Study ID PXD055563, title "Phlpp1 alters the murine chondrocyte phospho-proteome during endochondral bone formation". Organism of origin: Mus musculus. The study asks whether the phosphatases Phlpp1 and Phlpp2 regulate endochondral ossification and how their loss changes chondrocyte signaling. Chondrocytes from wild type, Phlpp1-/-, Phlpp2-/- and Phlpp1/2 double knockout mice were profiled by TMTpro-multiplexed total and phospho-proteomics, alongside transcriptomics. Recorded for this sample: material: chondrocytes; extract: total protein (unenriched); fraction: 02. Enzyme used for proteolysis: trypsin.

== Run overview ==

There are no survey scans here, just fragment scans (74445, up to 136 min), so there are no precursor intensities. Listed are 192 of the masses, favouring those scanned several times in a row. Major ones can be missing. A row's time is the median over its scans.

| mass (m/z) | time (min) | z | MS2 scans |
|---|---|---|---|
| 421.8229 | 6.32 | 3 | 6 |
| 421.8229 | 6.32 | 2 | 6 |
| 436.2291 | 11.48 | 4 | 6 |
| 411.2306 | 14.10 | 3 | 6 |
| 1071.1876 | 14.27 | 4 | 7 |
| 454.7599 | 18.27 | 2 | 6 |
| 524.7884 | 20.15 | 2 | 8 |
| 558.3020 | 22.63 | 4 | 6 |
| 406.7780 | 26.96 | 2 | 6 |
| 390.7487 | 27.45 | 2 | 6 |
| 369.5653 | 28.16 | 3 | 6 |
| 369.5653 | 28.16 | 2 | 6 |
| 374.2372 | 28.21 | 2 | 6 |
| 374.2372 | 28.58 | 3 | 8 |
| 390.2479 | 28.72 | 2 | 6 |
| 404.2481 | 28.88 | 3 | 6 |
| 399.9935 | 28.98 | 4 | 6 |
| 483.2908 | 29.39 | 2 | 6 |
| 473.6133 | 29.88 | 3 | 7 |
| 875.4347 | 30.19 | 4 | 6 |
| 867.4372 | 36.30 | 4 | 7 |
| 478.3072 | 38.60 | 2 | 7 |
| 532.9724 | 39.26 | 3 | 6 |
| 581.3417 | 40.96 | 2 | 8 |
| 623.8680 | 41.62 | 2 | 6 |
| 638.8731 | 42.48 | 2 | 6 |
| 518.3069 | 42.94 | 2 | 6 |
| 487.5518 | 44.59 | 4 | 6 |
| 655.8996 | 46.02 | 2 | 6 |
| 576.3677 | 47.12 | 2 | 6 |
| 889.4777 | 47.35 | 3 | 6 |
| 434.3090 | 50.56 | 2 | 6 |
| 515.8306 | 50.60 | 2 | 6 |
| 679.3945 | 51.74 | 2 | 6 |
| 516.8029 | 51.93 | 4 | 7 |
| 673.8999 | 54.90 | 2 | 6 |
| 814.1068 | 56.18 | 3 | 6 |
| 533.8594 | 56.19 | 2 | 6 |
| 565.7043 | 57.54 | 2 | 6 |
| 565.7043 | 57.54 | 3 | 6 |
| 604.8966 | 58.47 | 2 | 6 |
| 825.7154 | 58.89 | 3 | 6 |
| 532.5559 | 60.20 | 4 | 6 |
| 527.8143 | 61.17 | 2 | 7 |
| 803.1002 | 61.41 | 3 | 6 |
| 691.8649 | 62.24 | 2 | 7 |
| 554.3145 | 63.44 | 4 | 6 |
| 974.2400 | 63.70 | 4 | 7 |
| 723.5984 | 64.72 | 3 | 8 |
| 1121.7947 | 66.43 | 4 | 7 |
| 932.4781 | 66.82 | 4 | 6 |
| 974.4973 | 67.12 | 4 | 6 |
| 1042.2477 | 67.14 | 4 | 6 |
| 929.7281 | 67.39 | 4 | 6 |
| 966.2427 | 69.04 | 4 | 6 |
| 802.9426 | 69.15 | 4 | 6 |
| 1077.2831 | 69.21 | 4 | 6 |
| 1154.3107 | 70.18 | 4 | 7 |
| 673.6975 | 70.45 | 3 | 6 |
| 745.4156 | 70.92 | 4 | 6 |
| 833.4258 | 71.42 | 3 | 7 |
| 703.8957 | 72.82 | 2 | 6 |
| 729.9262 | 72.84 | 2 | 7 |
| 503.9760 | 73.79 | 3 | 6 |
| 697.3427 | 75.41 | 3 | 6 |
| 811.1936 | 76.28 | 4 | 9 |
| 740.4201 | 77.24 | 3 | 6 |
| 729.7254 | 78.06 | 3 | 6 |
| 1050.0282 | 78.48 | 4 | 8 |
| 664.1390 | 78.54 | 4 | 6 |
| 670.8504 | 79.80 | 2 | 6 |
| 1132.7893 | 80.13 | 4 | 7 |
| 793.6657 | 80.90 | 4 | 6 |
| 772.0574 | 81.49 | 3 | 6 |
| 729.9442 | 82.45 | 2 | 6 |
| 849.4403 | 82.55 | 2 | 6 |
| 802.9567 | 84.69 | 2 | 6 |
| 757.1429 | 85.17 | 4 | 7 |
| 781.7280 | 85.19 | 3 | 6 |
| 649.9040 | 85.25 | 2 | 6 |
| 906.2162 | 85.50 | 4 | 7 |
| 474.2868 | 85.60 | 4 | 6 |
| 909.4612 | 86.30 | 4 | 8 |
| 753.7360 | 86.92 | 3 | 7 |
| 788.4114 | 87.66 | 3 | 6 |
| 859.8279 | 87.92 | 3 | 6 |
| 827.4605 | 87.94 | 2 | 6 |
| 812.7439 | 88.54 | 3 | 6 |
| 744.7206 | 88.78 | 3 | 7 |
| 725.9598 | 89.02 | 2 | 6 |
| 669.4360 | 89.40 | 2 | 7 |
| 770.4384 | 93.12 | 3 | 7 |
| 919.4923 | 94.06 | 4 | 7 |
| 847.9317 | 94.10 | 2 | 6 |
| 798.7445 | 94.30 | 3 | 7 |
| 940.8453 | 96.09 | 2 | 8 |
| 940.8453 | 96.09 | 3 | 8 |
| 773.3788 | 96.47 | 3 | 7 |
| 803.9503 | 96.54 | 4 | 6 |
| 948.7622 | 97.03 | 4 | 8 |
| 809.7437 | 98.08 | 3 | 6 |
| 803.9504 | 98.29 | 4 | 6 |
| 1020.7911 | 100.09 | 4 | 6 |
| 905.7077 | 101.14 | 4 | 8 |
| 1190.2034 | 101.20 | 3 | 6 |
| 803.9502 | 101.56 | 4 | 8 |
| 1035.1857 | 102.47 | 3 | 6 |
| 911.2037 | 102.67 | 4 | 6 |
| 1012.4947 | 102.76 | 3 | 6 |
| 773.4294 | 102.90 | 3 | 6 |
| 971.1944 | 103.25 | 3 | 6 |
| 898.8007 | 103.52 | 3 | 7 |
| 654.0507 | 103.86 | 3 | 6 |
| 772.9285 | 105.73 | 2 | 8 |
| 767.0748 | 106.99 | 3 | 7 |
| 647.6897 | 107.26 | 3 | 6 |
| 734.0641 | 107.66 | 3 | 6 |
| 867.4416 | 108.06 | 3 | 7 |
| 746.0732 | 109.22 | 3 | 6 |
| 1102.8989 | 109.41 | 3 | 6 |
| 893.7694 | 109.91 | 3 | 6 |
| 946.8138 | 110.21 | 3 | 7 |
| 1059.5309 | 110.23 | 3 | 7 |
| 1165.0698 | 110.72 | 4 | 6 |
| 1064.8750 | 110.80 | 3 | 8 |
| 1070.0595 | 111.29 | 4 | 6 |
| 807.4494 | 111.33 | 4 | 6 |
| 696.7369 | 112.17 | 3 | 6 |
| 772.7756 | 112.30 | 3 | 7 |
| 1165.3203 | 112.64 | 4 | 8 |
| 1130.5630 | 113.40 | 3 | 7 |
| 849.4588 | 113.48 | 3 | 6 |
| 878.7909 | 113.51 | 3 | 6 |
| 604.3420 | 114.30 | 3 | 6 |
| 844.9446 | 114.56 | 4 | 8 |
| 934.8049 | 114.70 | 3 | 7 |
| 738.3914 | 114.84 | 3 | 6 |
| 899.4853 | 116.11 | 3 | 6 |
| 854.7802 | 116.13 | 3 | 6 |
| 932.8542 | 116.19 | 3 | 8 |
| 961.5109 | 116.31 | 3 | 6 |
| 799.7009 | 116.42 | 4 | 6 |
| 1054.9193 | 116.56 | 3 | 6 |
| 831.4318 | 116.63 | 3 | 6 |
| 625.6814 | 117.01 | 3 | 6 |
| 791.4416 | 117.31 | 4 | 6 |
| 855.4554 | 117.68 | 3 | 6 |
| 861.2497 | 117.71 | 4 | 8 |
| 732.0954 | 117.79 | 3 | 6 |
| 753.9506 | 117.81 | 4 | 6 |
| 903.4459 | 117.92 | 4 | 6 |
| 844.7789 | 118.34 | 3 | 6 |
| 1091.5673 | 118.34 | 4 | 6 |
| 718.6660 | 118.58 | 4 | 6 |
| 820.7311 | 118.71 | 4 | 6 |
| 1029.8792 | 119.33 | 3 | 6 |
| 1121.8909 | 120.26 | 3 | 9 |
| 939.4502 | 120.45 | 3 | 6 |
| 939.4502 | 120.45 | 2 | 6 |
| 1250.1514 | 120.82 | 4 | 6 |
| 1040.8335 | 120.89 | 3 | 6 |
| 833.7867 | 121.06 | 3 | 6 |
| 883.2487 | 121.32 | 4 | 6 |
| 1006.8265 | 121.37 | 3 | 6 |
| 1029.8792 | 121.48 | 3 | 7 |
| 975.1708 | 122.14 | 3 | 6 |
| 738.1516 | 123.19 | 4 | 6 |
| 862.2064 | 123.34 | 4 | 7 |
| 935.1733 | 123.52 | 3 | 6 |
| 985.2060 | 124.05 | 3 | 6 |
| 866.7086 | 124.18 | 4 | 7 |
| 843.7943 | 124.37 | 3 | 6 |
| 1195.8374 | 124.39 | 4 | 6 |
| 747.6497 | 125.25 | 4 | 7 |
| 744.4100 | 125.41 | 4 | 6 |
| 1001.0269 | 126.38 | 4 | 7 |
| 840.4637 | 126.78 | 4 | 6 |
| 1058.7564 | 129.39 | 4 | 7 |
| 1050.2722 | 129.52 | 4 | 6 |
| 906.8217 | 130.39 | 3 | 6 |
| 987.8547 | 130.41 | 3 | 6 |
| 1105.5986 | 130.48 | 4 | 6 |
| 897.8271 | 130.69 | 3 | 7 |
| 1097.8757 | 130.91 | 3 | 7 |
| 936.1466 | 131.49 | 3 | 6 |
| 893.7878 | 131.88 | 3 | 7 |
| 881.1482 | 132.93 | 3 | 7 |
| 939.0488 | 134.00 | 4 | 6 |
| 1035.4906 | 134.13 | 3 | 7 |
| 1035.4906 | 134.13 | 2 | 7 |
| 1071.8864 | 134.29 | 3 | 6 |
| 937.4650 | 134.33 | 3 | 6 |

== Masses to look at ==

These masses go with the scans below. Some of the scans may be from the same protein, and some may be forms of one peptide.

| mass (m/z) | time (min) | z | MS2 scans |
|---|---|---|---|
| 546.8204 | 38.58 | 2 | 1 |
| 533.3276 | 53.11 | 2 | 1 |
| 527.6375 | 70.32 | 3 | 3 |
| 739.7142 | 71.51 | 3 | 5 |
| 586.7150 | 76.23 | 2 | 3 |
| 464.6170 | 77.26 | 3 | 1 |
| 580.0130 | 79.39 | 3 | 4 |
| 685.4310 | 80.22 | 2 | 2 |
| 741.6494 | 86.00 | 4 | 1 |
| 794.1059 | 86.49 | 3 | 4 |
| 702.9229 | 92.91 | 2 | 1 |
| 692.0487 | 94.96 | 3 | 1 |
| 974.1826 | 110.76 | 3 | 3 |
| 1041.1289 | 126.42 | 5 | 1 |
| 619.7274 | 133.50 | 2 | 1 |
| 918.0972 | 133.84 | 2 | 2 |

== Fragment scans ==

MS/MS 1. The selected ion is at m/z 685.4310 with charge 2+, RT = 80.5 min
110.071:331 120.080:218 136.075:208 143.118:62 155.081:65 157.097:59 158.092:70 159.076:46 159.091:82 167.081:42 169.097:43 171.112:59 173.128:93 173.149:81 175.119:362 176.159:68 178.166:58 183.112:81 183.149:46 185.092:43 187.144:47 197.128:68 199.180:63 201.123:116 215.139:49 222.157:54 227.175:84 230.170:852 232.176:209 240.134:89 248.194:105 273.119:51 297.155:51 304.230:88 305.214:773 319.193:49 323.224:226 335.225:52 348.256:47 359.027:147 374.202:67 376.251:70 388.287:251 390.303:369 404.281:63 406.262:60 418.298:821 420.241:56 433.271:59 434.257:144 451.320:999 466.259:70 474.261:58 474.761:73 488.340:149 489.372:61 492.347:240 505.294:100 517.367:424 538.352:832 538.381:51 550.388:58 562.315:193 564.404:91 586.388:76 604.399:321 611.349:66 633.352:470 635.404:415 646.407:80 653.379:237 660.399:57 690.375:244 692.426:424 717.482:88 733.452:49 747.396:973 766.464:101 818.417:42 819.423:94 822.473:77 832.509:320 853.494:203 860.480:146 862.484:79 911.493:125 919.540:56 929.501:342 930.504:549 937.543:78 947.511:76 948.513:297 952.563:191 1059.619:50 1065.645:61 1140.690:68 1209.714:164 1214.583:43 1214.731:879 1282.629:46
Peaks accounted for: 451.32 = y1; 538.35 = y2; 653.38 = y3; 766.46 = y4; 853.49 = y5; 952.56 = y6; 418.30 = b1; 517.37 = b2; 604.40 = b3; 717.48 = b4; 832.51 = b5; 919.54 = b6; 586.39 = b3-18; 390.30 = a1; 489.37 = a2; 305.21 = whole tag
Shortlist:
#1 (+304.21)-LVSIDSK(+304.21) (99%)
From: Filamin-B (Flnb, Q80X90) (or a close relative)
Apparently also in the isolation window: (+304.21)-EAGAGGLSIAVEGPSK(+304.21) [z=3] - 505.29 = b2; 562.32 = b3; 633.35 = b4; 635.40 = y3; 690.38 = b5; 692.43 = y4; 747.40 = b6; 860.48 = b7; 947.51 = b8

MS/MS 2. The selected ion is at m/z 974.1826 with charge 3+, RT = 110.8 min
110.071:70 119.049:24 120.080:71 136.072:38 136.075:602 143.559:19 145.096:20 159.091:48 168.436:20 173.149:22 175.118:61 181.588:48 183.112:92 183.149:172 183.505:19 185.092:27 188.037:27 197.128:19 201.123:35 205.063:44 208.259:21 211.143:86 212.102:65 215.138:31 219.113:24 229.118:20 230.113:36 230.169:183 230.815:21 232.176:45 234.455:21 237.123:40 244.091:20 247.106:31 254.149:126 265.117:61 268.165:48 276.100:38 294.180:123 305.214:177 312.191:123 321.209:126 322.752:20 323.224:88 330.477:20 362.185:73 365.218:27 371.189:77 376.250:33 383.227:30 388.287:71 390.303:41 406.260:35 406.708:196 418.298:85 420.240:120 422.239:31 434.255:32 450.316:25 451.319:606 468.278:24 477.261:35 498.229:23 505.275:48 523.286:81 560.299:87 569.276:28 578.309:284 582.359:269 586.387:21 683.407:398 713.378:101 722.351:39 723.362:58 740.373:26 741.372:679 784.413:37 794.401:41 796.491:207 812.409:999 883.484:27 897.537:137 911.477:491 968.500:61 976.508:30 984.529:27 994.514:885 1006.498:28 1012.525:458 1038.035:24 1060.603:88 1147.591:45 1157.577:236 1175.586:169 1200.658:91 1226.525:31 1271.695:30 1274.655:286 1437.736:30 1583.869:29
Peaks accounted for: 451.32 = y1; 582.36 = y2; 683.41 = y3; 796.49 = y4; 897.54 = y5; 1060.60 = y6; 420.24 = b1; 477.26 = b2; 578.31 = b3; 741.37 = b4; 812.41 = b5; 911.48 = b6; 1012.53 = b7; 1175.59 = b8; 1274.66 = b9; 1200.66 = y8-64; 1271.70 = y9-64; 560.30 = b3-18; 723.36 = b4-18; 794.40 = b5-18; 994.51 = b7-18; 1157.58 = b8-18; 713.38 = a4; 784.41 = a5; 883.48 = a6; 984.53 = a7; 1147.59 = a8; 968.50 = precursor-17^3; 183.11 = internal-VT-18; 183.15 = internal-PL-28; 197.13 = internal-VP; 201.12 = internal-VT; 205.06 = internal-GM(+15.99); 211.14 = internal-PL; 212.10 = internal-TAG-18; 215.14 = internal-LT; 230.11 = internal-TAG; 237.12 = internal-TY-28; 247.11 = internal-TY-18; 265.12 = internal-TY; 276.10 = internal-AGM(+15.99); 294.18 = internal-PLT-18; 312.19 = internal-PLT; 383.23 = internal-PLTA; 136.08 = immonium Y; 305.21 = whole tag
Shortlist:
#1 (+304.21)-DGTYAVTYVPLTAGM(+15.99)YTLTMK(+304.21) (99%)
From: Filamin-B (Flnb, Q80X90)

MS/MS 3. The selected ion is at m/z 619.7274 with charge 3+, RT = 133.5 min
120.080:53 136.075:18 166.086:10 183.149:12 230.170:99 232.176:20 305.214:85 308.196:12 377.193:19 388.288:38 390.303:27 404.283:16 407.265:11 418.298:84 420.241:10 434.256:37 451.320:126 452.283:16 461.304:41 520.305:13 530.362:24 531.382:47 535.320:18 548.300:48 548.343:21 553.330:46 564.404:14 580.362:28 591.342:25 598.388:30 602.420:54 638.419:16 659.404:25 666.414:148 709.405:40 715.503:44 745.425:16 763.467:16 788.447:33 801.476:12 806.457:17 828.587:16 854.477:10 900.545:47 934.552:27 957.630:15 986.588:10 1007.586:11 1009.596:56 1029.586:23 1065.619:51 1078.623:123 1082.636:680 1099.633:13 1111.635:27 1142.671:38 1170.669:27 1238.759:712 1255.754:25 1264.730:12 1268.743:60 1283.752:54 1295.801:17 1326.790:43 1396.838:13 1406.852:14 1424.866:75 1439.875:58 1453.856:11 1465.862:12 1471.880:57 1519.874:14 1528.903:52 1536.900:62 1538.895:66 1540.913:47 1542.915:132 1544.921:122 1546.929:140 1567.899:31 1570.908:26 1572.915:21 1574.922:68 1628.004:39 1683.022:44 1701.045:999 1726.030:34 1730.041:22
Peaks accounted for: nothing assigned
Shortlist: no confident match

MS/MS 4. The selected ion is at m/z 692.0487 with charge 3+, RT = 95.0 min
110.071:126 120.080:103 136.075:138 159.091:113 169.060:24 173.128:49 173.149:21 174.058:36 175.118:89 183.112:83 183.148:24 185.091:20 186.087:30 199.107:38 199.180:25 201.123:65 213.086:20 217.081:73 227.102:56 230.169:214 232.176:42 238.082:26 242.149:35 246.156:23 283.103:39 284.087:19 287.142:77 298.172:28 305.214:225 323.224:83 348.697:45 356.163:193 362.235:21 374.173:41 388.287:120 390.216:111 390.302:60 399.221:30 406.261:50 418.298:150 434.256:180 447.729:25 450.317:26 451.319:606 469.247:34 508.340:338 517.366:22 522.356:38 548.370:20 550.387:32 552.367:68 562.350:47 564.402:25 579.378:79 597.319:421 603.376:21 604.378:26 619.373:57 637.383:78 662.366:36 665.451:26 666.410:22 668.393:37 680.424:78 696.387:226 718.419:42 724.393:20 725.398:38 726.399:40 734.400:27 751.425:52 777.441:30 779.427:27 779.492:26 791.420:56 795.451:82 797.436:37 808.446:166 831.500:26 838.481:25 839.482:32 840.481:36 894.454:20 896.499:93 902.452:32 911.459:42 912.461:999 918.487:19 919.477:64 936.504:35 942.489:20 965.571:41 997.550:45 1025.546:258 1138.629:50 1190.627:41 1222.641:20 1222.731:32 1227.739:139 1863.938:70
Peaks accounted for: 451.32 = y1; 508.34 = y2; 637.38 = y3; 751.43 = y4; 808.45 = y5; 936.50 = y6; 434.26 = b1; 597.32 = b2; 696.39 = b3; 797.44 = b4; 912.46 = b5; 1025.55 = b6; 1138.63 = b7; 619.37 = y3-18; 734.40 = y4-17; 791.42 = y5-17; 918.49 = y6-18; 919.48 = y6-17; 779.43 = b4-18; 894.45 = b5-18; 406.26 = a1; 668.39 = a3; 997.55 = a6; 173.13 = internal-VT-28; 183.11 = internal-VT-18; 186.09 = internal-QG; 201.12 = internal-VT; 217.08 = internal-TD; 242.15 = internal-LQ; 136.08 = immonium Y; 305.21 = whole tag
Shortlist:
#1 (+304.21)-EYVTDLLQGNEGK(+304.21) (99%)
From: Activating signal cointegrator 1 (Trip4, Q9QXN3)

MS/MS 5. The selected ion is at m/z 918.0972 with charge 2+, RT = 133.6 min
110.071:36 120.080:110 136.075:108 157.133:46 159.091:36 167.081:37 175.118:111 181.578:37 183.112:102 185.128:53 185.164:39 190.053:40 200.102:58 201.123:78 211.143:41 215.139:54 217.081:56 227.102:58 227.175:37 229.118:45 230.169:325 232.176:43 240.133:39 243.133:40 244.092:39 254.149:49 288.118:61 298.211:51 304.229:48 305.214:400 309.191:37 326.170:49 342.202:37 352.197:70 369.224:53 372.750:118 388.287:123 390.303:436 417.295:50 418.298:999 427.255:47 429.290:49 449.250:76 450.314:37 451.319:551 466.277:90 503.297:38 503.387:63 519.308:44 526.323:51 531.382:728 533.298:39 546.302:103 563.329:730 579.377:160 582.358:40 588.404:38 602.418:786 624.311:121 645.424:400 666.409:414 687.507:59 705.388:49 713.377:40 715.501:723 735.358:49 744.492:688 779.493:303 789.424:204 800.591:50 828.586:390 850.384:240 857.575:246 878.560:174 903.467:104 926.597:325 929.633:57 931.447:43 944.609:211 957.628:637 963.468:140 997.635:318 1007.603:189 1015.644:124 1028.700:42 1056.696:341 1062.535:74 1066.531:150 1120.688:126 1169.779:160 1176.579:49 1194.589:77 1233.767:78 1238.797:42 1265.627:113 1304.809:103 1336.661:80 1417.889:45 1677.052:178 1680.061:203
Peaks accounted for: 451.32 = y1; 579.38 = y2; 666.41 = y3; 779.49 = y4; 878.56 = y5; 1007.60 = y6; 1120.69 = y7; 1233.77 = y8; 1304.81 = y9; 1417.89 = y10; 418.30 = b1; 531.38 = b2; 602.42 = b3; 715.50 = b4; 828.59 = b5; 957.63 = b6; 1056.70 = b7; 1169.78 = b8; 1238.80 = b9-18; 390.30 = a1; 503.39 = a2; 687.51 = a4; 800.59 = a5; 929.63 = a6; 1028.70 = a7; 157.13 = internal-IA-28; 183.11 = internal-LS-18; 185.13 = internal-IA; 201.12 = internal-LS; 215.14 = internal-LE-28; 227.18 = internal-LL; 229.12 = internal-EV; 243.13 = internal-LE; 298.21 = internal-IAL; 342.20 = internal-LEV; 427.26 = internal-ALLE; 305.21 = whole tag
Shortlist:
#1 (+304.21)-LIALLEVLSQK(+304.21) (99%)
From: Filamin-B (Flnb, Q80X90) (or a close relative)

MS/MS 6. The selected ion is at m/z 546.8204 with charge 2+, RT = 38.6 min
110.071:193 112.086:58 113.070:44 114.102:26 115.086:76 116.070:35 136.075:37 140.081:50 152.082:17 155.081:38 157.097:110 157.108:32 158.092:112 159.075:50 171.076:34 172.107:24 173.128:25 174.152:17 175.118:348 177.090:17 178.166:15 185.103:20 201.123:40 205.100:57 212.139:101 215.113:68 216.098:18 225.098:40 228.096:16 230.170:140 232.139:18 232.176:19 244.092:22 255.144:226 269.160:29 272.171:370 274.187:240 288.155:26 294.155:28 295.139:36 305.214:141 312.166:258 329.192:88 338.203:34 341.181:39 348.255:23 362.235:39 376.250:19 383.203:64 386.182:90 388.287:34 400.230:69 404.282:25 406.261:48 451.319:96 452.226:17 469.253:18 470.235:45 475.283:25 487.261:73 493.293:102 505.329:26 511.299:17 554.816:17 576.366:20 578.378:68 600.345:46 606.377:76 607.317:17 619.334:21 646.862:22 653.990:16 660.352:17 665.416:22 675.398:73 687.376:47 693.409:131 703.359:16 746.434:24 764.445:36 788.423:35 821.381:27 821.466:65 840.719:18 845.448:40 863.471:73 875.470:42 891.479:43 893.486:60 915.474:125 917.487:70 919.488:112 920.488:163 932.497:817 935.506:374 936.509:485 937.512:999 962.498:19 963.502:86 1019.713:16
Peaks accounted for: 175.12 = y1; 272.17 = y2; 329.19 = y3; 400.23 = y4; 487.26 = y5; 600.35 = y6; 687.38 = y7; 406.26 = b1; 493.29 = b2; 606.38 = b3; 693.41 = b4; 764.45 = b5; 821.47 = b6; 157.11 = y1-18; 158.09 = y1-17; 255.14 = y2-17; 312.17 = y3-17; 383.20 = y4-17; 469.25 = y5-18; 470.24 = y5-17; 475.28 = b2-18; 675.40 = b4-18; 746.43 = b5-18; 578.38 = a3; 665.42 = a4; 216.10 = internal-SAG; 288.16 = internal-SLS; 112.09 = immonium R-17; 305.21 = whole tag
Shortlist:
#1 (+304.21)-TSLSAGPR (99%)
From: Activating signal cointegrator 1 (Trip4, Q9QXN3)

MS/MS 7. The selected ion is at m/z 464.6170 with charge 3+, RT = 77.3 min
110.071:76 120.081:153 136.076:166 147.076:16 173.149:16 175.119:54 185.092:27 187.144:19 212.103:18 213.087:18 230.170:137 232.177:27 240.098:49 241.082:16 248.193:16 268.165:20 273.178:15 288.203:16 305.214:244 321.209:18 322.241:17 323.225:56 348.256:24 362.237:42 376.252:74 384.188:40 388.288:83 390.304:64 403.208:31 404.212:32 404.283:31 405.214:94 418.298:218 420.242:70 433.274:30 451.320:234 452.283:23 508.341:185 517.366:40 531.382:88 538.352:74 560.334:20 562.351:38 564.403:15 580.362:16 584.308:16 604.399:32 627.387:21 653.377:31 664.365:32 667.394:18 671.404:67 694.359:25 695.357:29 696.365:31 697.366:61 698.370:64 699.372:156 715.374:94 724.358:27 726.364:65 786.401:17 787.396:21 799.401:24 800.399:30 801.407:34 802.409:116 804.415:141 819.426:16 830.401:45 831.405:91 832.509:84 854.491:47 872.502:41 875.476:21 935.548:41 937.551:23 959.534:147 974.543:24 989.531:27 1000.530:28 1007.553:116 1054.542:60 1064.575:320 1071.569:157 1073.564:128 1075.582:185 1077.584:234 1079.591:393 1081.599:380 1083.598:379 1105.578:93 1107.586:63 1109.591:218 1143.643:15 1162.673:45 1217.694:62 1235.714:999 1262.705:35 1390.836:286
Peaks accounted for: 451.32 = y1; 538.35 = y2; 875.48 = y5; 974.54 = y6; 418.30 = b1; 517.37 = b2; 604.40 = b3; 854.49 = b5; 390.30 = a1; 305.21 = whole tag
Shortlist:
#1 (+304.21)-LVSIDSK(+304.21) plus a sodium ion in place of a proton (+21.982 Da), site not determined (40%)
From: Filamin-B (Flnb, Q80X90) (or a close relative), if the peptide is right

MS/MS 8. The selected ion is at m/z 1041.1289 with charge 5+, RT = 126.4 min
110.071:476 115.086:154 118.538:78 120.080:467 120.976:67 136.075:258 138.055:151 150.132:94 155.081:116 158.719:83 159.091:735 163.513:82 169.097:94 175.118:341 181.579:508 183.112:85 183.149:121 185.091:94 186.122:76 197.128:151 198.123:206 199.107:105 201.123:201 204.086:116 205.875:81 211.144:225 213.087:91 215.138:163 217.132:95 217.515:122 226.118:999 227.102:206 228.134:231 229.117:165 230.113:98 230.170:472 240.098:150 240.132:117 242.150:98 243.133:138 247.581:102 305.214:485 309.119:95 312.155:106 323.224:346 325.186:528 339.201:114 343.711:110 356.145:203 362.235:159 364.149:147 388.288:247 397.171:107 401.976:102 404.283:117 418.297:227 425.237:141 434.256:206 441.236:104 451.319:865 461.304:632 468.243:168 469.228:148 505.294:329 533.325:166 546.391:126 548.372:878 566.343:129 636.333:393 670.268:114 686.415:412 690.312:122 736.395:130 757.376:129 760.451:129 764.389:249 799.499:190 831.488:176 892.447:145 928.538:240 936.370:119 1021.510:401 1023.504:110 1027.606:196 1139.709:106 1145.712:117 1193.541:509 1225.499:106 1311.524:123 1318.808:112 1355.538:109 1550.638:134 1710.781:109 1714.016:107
Peaks accounted for: 451.32 = y1; 548.37 = y2; 434.26 = b1; 505.29 = b2; 636.33 = b3; 764.39 = b4; 892.45 = b5; 1193.54 = b8; 736.40 = a4; 312.16 = internal-PDV; 325.19 = internal-VPQ; 356.15 = internal-PEE; 441.24 = internal-ITPE; 469.23 = internal-PEEI; 110.07 = immonium H; 120.08 = immonium F; 136.08 = immonium Y; 159.09 = immonium W; 305.21 = whole tag
Shortlist:
#1 (+304.21)-EAMQQADDWLGVPQVITPEEIIHPDVDEHSVMTYLSQFPK(+304.21) (60%)
From: Filamin-B (Flnb, Q80X90), if the peptide is right

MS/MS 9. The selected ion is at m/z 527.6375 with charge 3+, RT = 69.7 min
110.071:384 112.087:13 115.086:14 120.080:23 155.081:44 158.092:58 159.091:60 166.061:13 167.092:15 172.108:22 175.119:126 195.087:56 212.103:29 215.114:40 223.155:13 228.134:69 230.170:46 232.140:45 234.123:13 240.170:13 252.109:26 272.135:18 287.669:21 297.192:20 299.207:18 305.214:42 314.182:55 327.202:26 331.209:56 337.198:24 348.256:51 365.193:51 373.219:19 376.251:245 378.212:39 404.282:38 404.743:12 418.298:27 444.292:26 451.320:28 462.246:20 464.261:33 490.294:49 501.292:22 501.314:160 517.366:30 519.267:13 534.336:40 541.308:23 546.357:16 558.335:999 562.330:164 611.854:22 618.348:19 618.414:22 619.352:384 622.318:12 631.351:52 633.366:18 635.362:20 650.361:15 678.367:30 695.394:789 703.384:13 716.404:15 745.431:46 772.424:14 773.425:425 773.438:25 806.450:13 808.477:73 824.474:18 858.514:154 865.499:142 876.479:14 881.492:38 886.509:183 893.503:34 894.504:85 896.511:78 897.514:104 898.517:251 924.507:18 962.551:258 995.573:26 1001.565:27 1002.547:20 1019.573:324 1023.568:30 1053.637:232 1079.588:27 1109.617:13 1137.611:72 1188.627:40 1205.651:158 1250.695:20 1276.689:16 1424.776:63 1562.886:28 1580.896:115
Peaks accounted for: 175.12 = y1; 232.14 = y2; 331.21 = y3; 444.29 = y4; 501.31 = y5; 558.34 = y6; 695.39 = y7; 808.48 = y8; 404.74 = y8^2; 865.50 = y9; 962.55 = y10; 1019.57 = y11; 1205.65 = y12; 376.25 = b1; 562.33 = b2; 619.35 = b3; 716.40 = b4; 773.43 = b5; 886.51 = b6; 1023.57 = b7; 1137.61 = b9; 1250.70 = b10; 158.09 = y1-17; 215.11 = y2-17; 314.18 = y3-17; 541.31 = y6-17; 678.37 = y7-17; 1002.55 = y11-17; 1188.63 = y12-17; 348.26 = a1; 534.34 = a2; 745.43 = a5; 858.51 = a6; 995.57 = a7; 1109.62 = a9; 1580.90 = precursor; 155.08 = internal-GP; 167.09 = internal-HG-28; 195.09 = internal-HG; 212.10 = internal-GPG; 228.13 = internal-GGI; 252.11 = internal-HGG; 327.20 = internal-GGIV; 365.19 = internal-GLHG; 462.25 = internal-PGLHG; 519.27 = internal-PGLHGG; 110.07 = immonium H; 112.09 = immonium R-17; 159.09 = immonium W; 305.21 = whole tag
Shortlist:
#1 (+304.21)-AWGPGLHGGIVGR (99%)
From: Filamin-B (Flnb, Q80X90)

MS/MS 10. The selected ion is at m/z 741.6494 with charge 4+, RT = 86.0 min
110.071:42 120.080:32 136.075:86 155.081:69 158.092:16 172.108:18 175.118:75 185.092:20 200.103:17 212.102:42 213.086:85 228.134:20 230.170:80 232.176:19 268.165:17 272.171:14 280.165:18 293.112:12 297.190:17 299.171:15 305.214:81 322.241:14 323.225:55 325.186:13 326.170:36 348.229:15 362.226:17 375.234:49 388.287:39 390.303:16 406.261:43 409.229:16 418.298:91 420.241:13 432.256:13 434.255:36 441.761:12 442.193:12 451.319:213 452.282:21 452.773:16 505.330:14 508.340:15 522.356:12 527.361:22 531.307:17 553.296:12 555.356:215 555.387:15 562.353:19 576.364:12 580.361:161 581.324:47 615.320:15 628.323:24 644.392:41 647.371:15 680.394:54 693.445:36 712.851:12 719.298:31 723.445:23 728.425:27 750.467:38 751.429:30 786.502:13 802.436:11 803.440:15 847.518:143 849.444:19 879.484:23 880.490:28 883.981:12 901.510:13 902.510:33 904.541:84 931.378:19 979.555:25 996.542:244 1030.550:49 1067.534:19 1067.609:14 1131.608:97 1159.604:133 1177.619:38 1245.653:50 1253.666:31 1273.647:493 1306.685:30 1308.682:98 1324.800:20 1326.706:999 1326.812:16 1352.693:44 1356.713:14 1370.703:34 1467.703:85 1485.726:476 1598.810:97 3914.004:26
Peaks accounted for: 451.32 = y1; 580.36 = y2; 693.45 = y3; 750.47 = y4; 847.52 = y5; 904.54 = y6; 452.77 = y6^2; 1067.61 = y7; 418.30 = b1; 555.36 = b2; 723.45 = b4; 362.23 = b4^2; 996.54 = b7; 1159.60 = b8; 1273.65 = b9; 1370.70 = b10; 1485.73 = b11; 1598.81 = b12; 849.44 = b13^2; 562.35 = y2-18; 432.26 = b6-18^2; 628.32 = b9-18^2; 1352.69 = b10-18; 1467.70 = b11-18; 390.30 = a1; 527.36 = a2; 1131.61 = a8; 1245.65 = a9; 155.08 = internal-GP; 172.11 = internal-QA-28; 185.09 = internal-PD-28; 200.10 = internal-QA; 212.10 = internal-NP; 213.09 = internal-PD; 228.13 = internal-VQ; 268.17 = internal-PGL; 299.17 = internal-VQA; 325.19 = internal-GPGL; 326.17 = internal-PDL; 442.19 = internal-PATGD; 553.30 = internal-PDLVQ; 110.07 = immonium H; 136.08 = immonium Y; 305.21 = whole tag
Shortlist:
#1 (+304.21)-IHPATGDYNPDLVQAYGPGLEK(+304.21) (99%)
From: Filamin-B (Flnb, Q80X90)

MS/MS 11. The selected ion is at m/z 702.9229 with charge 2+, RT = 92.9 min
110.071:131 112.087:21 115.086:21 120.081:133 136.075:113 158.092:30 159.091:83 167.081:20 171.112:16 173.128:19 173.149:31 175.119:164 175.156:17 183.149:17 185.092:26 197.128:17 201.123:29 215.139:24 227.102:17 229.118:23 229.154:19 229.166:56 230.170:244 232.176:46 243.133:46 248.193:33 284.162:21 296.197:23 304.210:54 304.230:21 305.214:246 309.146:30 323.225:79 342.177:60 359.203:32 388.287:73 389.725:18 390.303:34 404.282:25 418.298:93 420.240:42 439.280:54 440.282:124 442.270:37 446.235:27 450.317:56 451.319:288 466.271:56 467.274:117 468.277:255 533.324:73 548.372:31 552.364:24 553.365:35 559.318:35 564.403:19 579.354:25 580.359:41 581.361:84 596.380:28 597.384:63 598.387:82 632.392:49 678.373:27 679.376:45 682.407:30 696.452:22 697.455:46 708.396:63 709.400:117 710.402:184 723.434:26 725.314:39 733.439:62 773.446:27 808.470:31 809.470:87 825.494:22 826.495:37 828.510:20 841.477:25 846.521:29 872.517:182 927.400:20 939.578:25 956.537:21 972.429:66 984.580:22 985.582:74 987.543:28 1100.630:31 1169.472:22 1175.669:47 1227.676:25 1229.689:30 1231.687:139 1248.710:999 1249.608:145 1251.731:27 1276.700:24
Peaks accounted for: 175.12 = y1; 359.20 = y3; 446.24 = y4; 559.32 = y5; 773.45 = y7; 872.52 = y8; 987.54 = y9; 418.30 = b1; 533.32 = b2; 632.39 = b3; 733.44 = b4; 846.52 = b5; 158.09 = y1-17; 342.18 = y3-17; 828.51 = b5-18; 390.30 = a1; 112.09 = immonium R-17; 305.21 = whole tag
Shortlist:
#1 (+304.21)-LDVTILSPSR (90%)
From: Filamin-B (Flnb, Q80X90)

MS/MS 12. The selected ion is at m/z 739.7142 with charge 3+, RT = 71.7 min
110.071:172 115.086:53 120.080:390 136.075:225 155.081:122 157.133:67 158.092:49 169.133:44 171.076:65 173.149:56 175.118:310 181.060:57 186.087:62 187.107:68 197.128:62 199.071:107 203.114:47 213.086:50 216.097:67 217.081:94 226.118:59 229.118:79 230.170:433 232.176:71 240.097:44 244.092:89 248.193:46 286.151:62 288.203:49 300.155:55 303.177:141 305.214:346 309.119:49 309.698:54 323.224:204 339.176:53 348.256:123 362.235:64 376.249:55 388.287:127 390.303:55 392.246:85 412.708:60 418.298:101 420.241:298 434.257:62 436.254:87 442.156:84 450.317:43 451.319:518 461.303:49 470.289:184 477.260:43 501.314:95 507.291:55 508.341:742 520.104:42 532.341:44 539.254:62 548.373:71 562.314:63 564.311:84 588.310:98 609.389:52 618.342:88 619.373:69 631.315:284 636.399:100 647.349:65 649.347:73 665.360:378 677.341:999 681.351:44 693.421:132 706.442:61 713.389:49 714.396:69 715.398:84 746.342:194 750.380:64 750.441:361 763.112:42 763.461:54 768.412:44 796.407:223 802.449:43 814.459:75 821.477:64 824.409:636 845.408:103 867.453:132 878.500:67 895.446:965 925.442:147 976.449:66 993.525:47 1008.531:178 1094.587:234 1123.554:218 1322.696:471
Peaks accounted for: 451.32 = y1; 508.34 = y2; 636.40 = y3; 693.42 = y4; 750.44 = y5; 821.48 = y6; 878.50 = y7; 993.53 = y8; 1322.70 = y11; 420.24 = b1; 677.34 = b3; 824.41 = b4; 895.45 = b5; 1008.53 = b6; 1123.55 = b7; 619.37 = y3-17; 392.25 = a1; 649.35 = a3; 867.45 = a5; 158.09 = internal-GQ-28; 186.09 = internal-GQ; 199.07 = internal-DT-18; 217.08 = internal-DT; 229.12 = internal-ID; 244.09 = internal-N(+0.98)GA; 300.16 = internal-AID; 120.08 = immonium F; 305.21 = whole tag
Shortlist:
#1 (+304.21)-DQEFAIDTN(+0.98)GAGGQGK(+304.21) (99%)
From: Filamin-B (Flnb, Q80X90)

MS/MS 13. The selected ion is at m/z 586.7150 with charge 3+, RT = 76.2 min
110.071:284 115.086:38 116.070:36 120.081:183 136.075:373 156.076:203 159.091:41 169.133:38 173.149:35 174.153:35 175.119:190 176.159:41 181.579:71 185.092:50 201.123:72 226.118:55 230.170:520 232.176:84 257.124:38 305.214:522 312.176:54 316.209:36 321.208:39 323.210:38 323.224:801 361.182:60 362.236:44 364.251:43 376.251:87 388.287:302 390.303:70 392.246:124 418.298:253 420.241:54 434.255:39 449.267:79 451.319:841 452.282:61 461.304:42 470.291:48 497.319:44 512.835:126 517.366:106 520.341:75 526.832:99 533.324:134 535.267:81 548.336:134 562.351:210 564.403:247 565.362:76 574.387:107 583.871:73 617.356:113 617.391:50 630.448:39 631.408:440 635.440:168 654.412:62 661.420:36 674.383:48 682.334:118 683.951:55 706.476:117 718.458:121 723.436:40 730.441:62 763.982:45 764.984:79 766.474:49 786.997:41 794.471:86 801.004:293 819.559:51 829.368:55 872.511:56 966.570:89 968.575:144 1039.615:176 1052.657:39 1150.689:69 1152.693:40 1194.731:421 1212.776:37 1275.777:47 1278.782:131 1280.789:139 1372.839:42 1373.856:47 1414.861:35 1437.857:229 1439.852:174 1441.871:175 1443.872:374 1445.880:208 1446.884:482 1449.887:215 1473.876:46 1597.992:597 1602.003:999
Peaks accounted for: 451.32 = y1; 564.40 = y2; 635.44 = y3; 683.95 = y7^2; 392.25 = b1; 449.27 = b2; 562.35 = b3; 1194.73 = b6; 654.41 = b7^2; 364.25 = a1; 305.21 = whole tag
Shortlist:
#1 (+304.21)-SGLEK(+304.21)AIK(+304.21) (75%)
From: Activating signal cointegrator 1 (Trip4, Q9QXN3), if the peptide is right

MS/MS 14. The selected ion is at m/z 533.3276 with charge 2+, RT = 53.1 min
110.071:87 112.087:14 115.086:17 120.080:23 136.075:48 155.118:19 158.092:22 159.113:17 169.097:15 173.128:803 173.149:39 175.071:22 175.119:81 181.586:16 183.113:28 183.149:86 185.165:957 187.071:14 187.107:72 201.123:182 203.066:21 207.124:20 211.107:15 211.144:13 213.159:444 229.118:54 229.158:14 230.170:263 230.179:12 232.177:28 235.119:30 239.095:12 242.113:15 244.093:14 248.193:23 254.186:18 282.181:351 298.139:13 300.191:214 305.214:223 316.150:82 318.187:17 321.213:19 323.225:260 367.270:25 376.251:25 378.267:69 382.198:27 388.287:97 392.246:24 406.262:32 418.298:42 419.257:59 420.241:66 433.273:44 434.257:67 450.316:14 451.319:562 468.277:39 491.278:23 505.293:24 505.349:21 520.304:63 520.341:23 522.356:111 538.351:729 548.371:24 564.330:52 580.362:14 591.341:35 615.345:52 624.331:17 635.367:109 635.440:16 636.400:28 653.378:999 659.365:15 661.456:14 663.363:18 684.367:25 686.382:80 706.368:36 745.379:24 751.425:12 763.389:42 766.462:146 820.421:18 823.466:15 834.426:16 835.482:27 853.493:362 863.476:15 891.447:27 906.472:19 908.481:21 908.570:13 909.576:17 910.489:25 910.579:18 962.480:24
Relative to scan 1, the neutral mass is about 304.21 Da lighter. The peaks in common include scan 1's y1, y2, y3, y4 and y5. Shifted by that mass: scan 1's b2 to 213.16, b3 to 300.19.
Peaks accounted for: 451.32 = y1; 538.35 = y2; 653.38 = y3; 766.46 = y4; 853.49 = y5; 213.16 = b2; 300.19 = b3; 520.34 = y2-18; 635.37 = y3-18; 835.48 = y5-18; 282.18 = b3-18; 185.17 = a2; 159.11 = internal-VS-28; 169.10 = internal-VS-18; 173.13 = internal-SI-28; 175.07 = internal-DS-28; 183.11 = internal-SI-18; 187.11 = internal-VS; 201.12 = internal-SI; 203.07 = internal-DS; 229.12 = internal-ID; 298.14 = internal-SID-18; 316.15 = internal-SID; 305.21 = whole tag
Shortlist:
#1 LVSIDSK(+304.21) (98%)
From: Filamin-B (Flnb, Q80X90) (or a close relative)

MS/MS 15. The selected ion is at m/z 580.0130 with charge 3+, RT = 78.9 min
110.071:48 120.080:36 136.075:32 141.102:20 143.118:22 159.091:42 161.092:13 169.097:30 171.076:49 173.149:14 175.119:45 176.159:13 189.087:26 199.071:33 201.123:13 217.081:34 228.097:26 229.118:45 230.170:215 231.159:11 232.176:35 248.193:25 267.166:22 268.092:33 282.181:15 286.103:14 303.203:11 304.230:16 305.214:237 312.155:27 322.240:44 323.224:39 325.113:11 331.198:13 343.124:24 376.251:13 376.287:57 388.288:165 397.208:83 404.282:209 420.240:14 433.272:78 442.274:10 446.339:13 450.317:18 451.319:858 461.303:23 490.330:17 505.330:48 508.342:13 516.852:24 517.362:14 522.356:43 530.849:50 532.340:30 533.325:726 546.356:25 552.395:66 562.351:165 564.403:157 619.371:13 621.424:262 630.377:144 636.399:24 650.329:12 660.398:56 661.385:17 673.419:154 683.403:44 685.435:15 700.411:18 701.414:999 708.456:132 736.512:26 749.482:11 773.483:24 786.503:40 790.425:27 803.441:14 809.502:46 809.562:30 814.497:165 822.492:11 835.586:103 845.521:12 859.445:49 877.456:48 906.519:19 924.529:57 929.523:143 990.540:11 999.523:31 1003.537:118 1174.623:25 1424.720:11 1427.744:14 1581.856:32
Peaks accounted for: 451.32 = y1; 564.40 = y2; 621.42 = y3; 708.46 = y4; 809.50 = y5; 924.53 = y6; 404.28 = b1; 533.33 = b2; 630.38 = b3; 701.41 = b4; 814.50 = b5; 929.52 = b6; 1174.62 = b9; 906.52 = y6-18; 683.40 = b4-18; 376.29 = a1; 505.33 = a2; 673.42 = a4; 786.50 = a5; 141.10 = internal-PA-28; 161.09 = internal-TS-28; 169.10 = internal-PA; 171.08 = internal-TS-18; 189.09 = internal-TS; 199.07 = internal-DT-18; 201.12 = internal-ID-28; 217.08 = internal-DT; 229.12 = internal-ID; 282.18 = internal-PAI; 397.21 = internal-PAID; 305.21 = whole tag
Shortlist:
#1 (+304.21)-VEPAIDTSGIK(+304.21) (99%)
From: Filamin-B (Flnb, Q80X90)

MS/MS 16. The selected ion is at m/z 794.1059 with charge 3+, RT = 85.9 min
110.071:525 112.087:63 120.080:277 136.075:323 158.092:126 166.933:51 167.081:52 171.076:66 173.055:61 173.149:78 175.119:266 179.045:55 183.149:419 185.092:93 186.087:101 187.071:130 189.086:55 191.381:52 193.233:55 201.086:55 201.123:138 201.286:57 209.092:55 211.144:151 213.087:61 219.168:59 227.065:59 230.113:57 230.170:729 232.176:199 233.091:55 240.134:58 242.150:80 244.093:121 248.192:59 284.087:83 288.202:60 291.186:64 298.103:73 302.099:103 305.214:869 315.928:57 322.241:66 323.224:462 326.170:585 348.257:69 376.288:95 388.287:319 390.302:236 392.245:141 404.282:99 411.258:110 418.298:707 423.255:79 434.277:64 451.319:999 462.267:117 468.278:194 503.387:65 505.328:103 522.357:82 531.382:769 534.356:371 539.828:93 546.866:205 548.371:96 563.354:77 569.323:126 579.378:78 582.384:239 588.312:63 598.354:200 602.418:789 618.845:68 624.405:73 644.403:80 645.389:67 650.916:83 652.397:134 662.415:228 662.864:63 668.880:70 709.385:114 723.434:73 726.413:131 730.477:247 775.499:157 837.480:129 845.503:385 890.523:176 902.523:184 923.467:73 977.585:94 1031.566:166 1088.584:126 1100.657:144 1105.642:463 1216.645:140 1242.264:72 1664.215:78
Peaks accounted for: 451.32 = y1; 598.35 = y2; 726.41 = y3; 418.30 = b1; 531.38 = b2; 602.42 = b3; 730.48 = b4; 845.50 = b5; 902.52 = b6; 1031.57 = b7; 1088.58 = b8; 1216.65 = b9; 534.36 = y2-64; 662.42 = y3-64; 709.39 = y3-17; 775.50 = y4-64; 890.52 = y5-64; 1100.66 = y7-64; 390.30 = a1; 503.39 = a2; 244.09 = internal-GEG; 284.09 = internal-DGE-18; 302.10 = internal-DGE; 326.17 = internal-PID; 305.21 = whole tag
Shortlist:
#1 (+304.21)-ILAQDGEGQPIDIQM(+15.99)K(+304.21) (99%)
From: Filamin-B (Flnb, Q80X90)

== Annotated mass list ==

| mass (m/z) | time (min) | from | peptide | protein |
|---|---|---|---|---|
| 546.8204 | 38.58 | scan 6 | (+304.21)-TSLSAGPR | Trip4 |
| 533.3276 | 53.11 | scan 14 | LVSIDSK(+304.21) | Flnb (or a close relative) |
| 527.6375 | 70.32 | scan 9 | (+304.21)-AWGPGLHGGIVGR | Flnb |
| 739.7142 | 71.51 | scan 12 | (+304.21)-DQEFAIDTN(+0.98)GAGGQGK(+304.21) | Flnb |
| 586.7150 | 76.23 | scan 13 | (+304.21)-SGLEK(+304.21)AIK(+304.21) (uncertain) | Trip4, if the peptide is right |
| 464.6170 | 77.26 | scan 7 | (+304.21)-LVSIDSK(+304.21), carrying a sodium ion in place of a proton (+21.982 Da) at an undetermined site (only a guess) | Flnb (or a close relative), if the peptide is right |
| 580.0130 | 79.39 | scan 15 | (+304.21)-VEPAIDTSGIK(+304.21) | Flnb |
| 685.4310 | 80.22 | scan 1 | (+304.21)-LVSIDSK(+304.21) | Flnb (or a close relative) |
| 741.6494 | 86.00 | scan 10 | (+304.21)-IHPATGDYNPDLVQAYGPGLEK(+304.21) | Flnb |
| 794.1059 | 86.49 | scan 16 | (+304.21)-ILAQDGEGQPIDIQM(+15.99)K(+304.21) | Flnb |
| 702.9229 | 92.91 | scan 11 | (+304.21)-LDVTILSPSR | Flnb |
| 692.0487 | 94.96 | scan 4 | (+304.21)-EYVTDLLQGNEGK(+304.21) | Trip4 |
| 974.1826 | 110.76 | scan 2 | (+304.21)-DGTYAVTYVPLTAGM(+15.99)YTLTMK(+304.21) | Flnb |
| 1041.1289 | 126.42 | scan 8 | (+304.21)-EAMQQADDWLGVPQVITPEEIIHPDVDEHSVMTYLSQFPK(+304.21) (uncertain) | Flnb, if the peptide is right |
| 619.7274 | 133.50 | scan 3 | no label | - |
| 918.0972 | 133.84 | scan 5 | (+304.21)-LIALLEVLSQK(+304.21) | Flnb (or a close relative) |

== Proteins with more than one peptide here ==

- Scans 1, 2, 5, 9, 10, 11, 12, 14, 15 and 16: 9 peptides of Filamin-B (Flnb, Q80X90). These scans cover residues 50-60, 94-100, 554-566, 636-657, 682-697, 961-986, 1187-1207 and 1222-1232 of its 2602 residues. 2 of the peptides could also come from a close relative. Scans 7 and 8 may belong here too.
- Scans 4 and 6: 2 peptides of Activating signal cointegrator 1 (Trip4, Q9QXN3). These scans cover residues 47-59 and 403-410 of its 581 residues. Scan 13 may belong here too.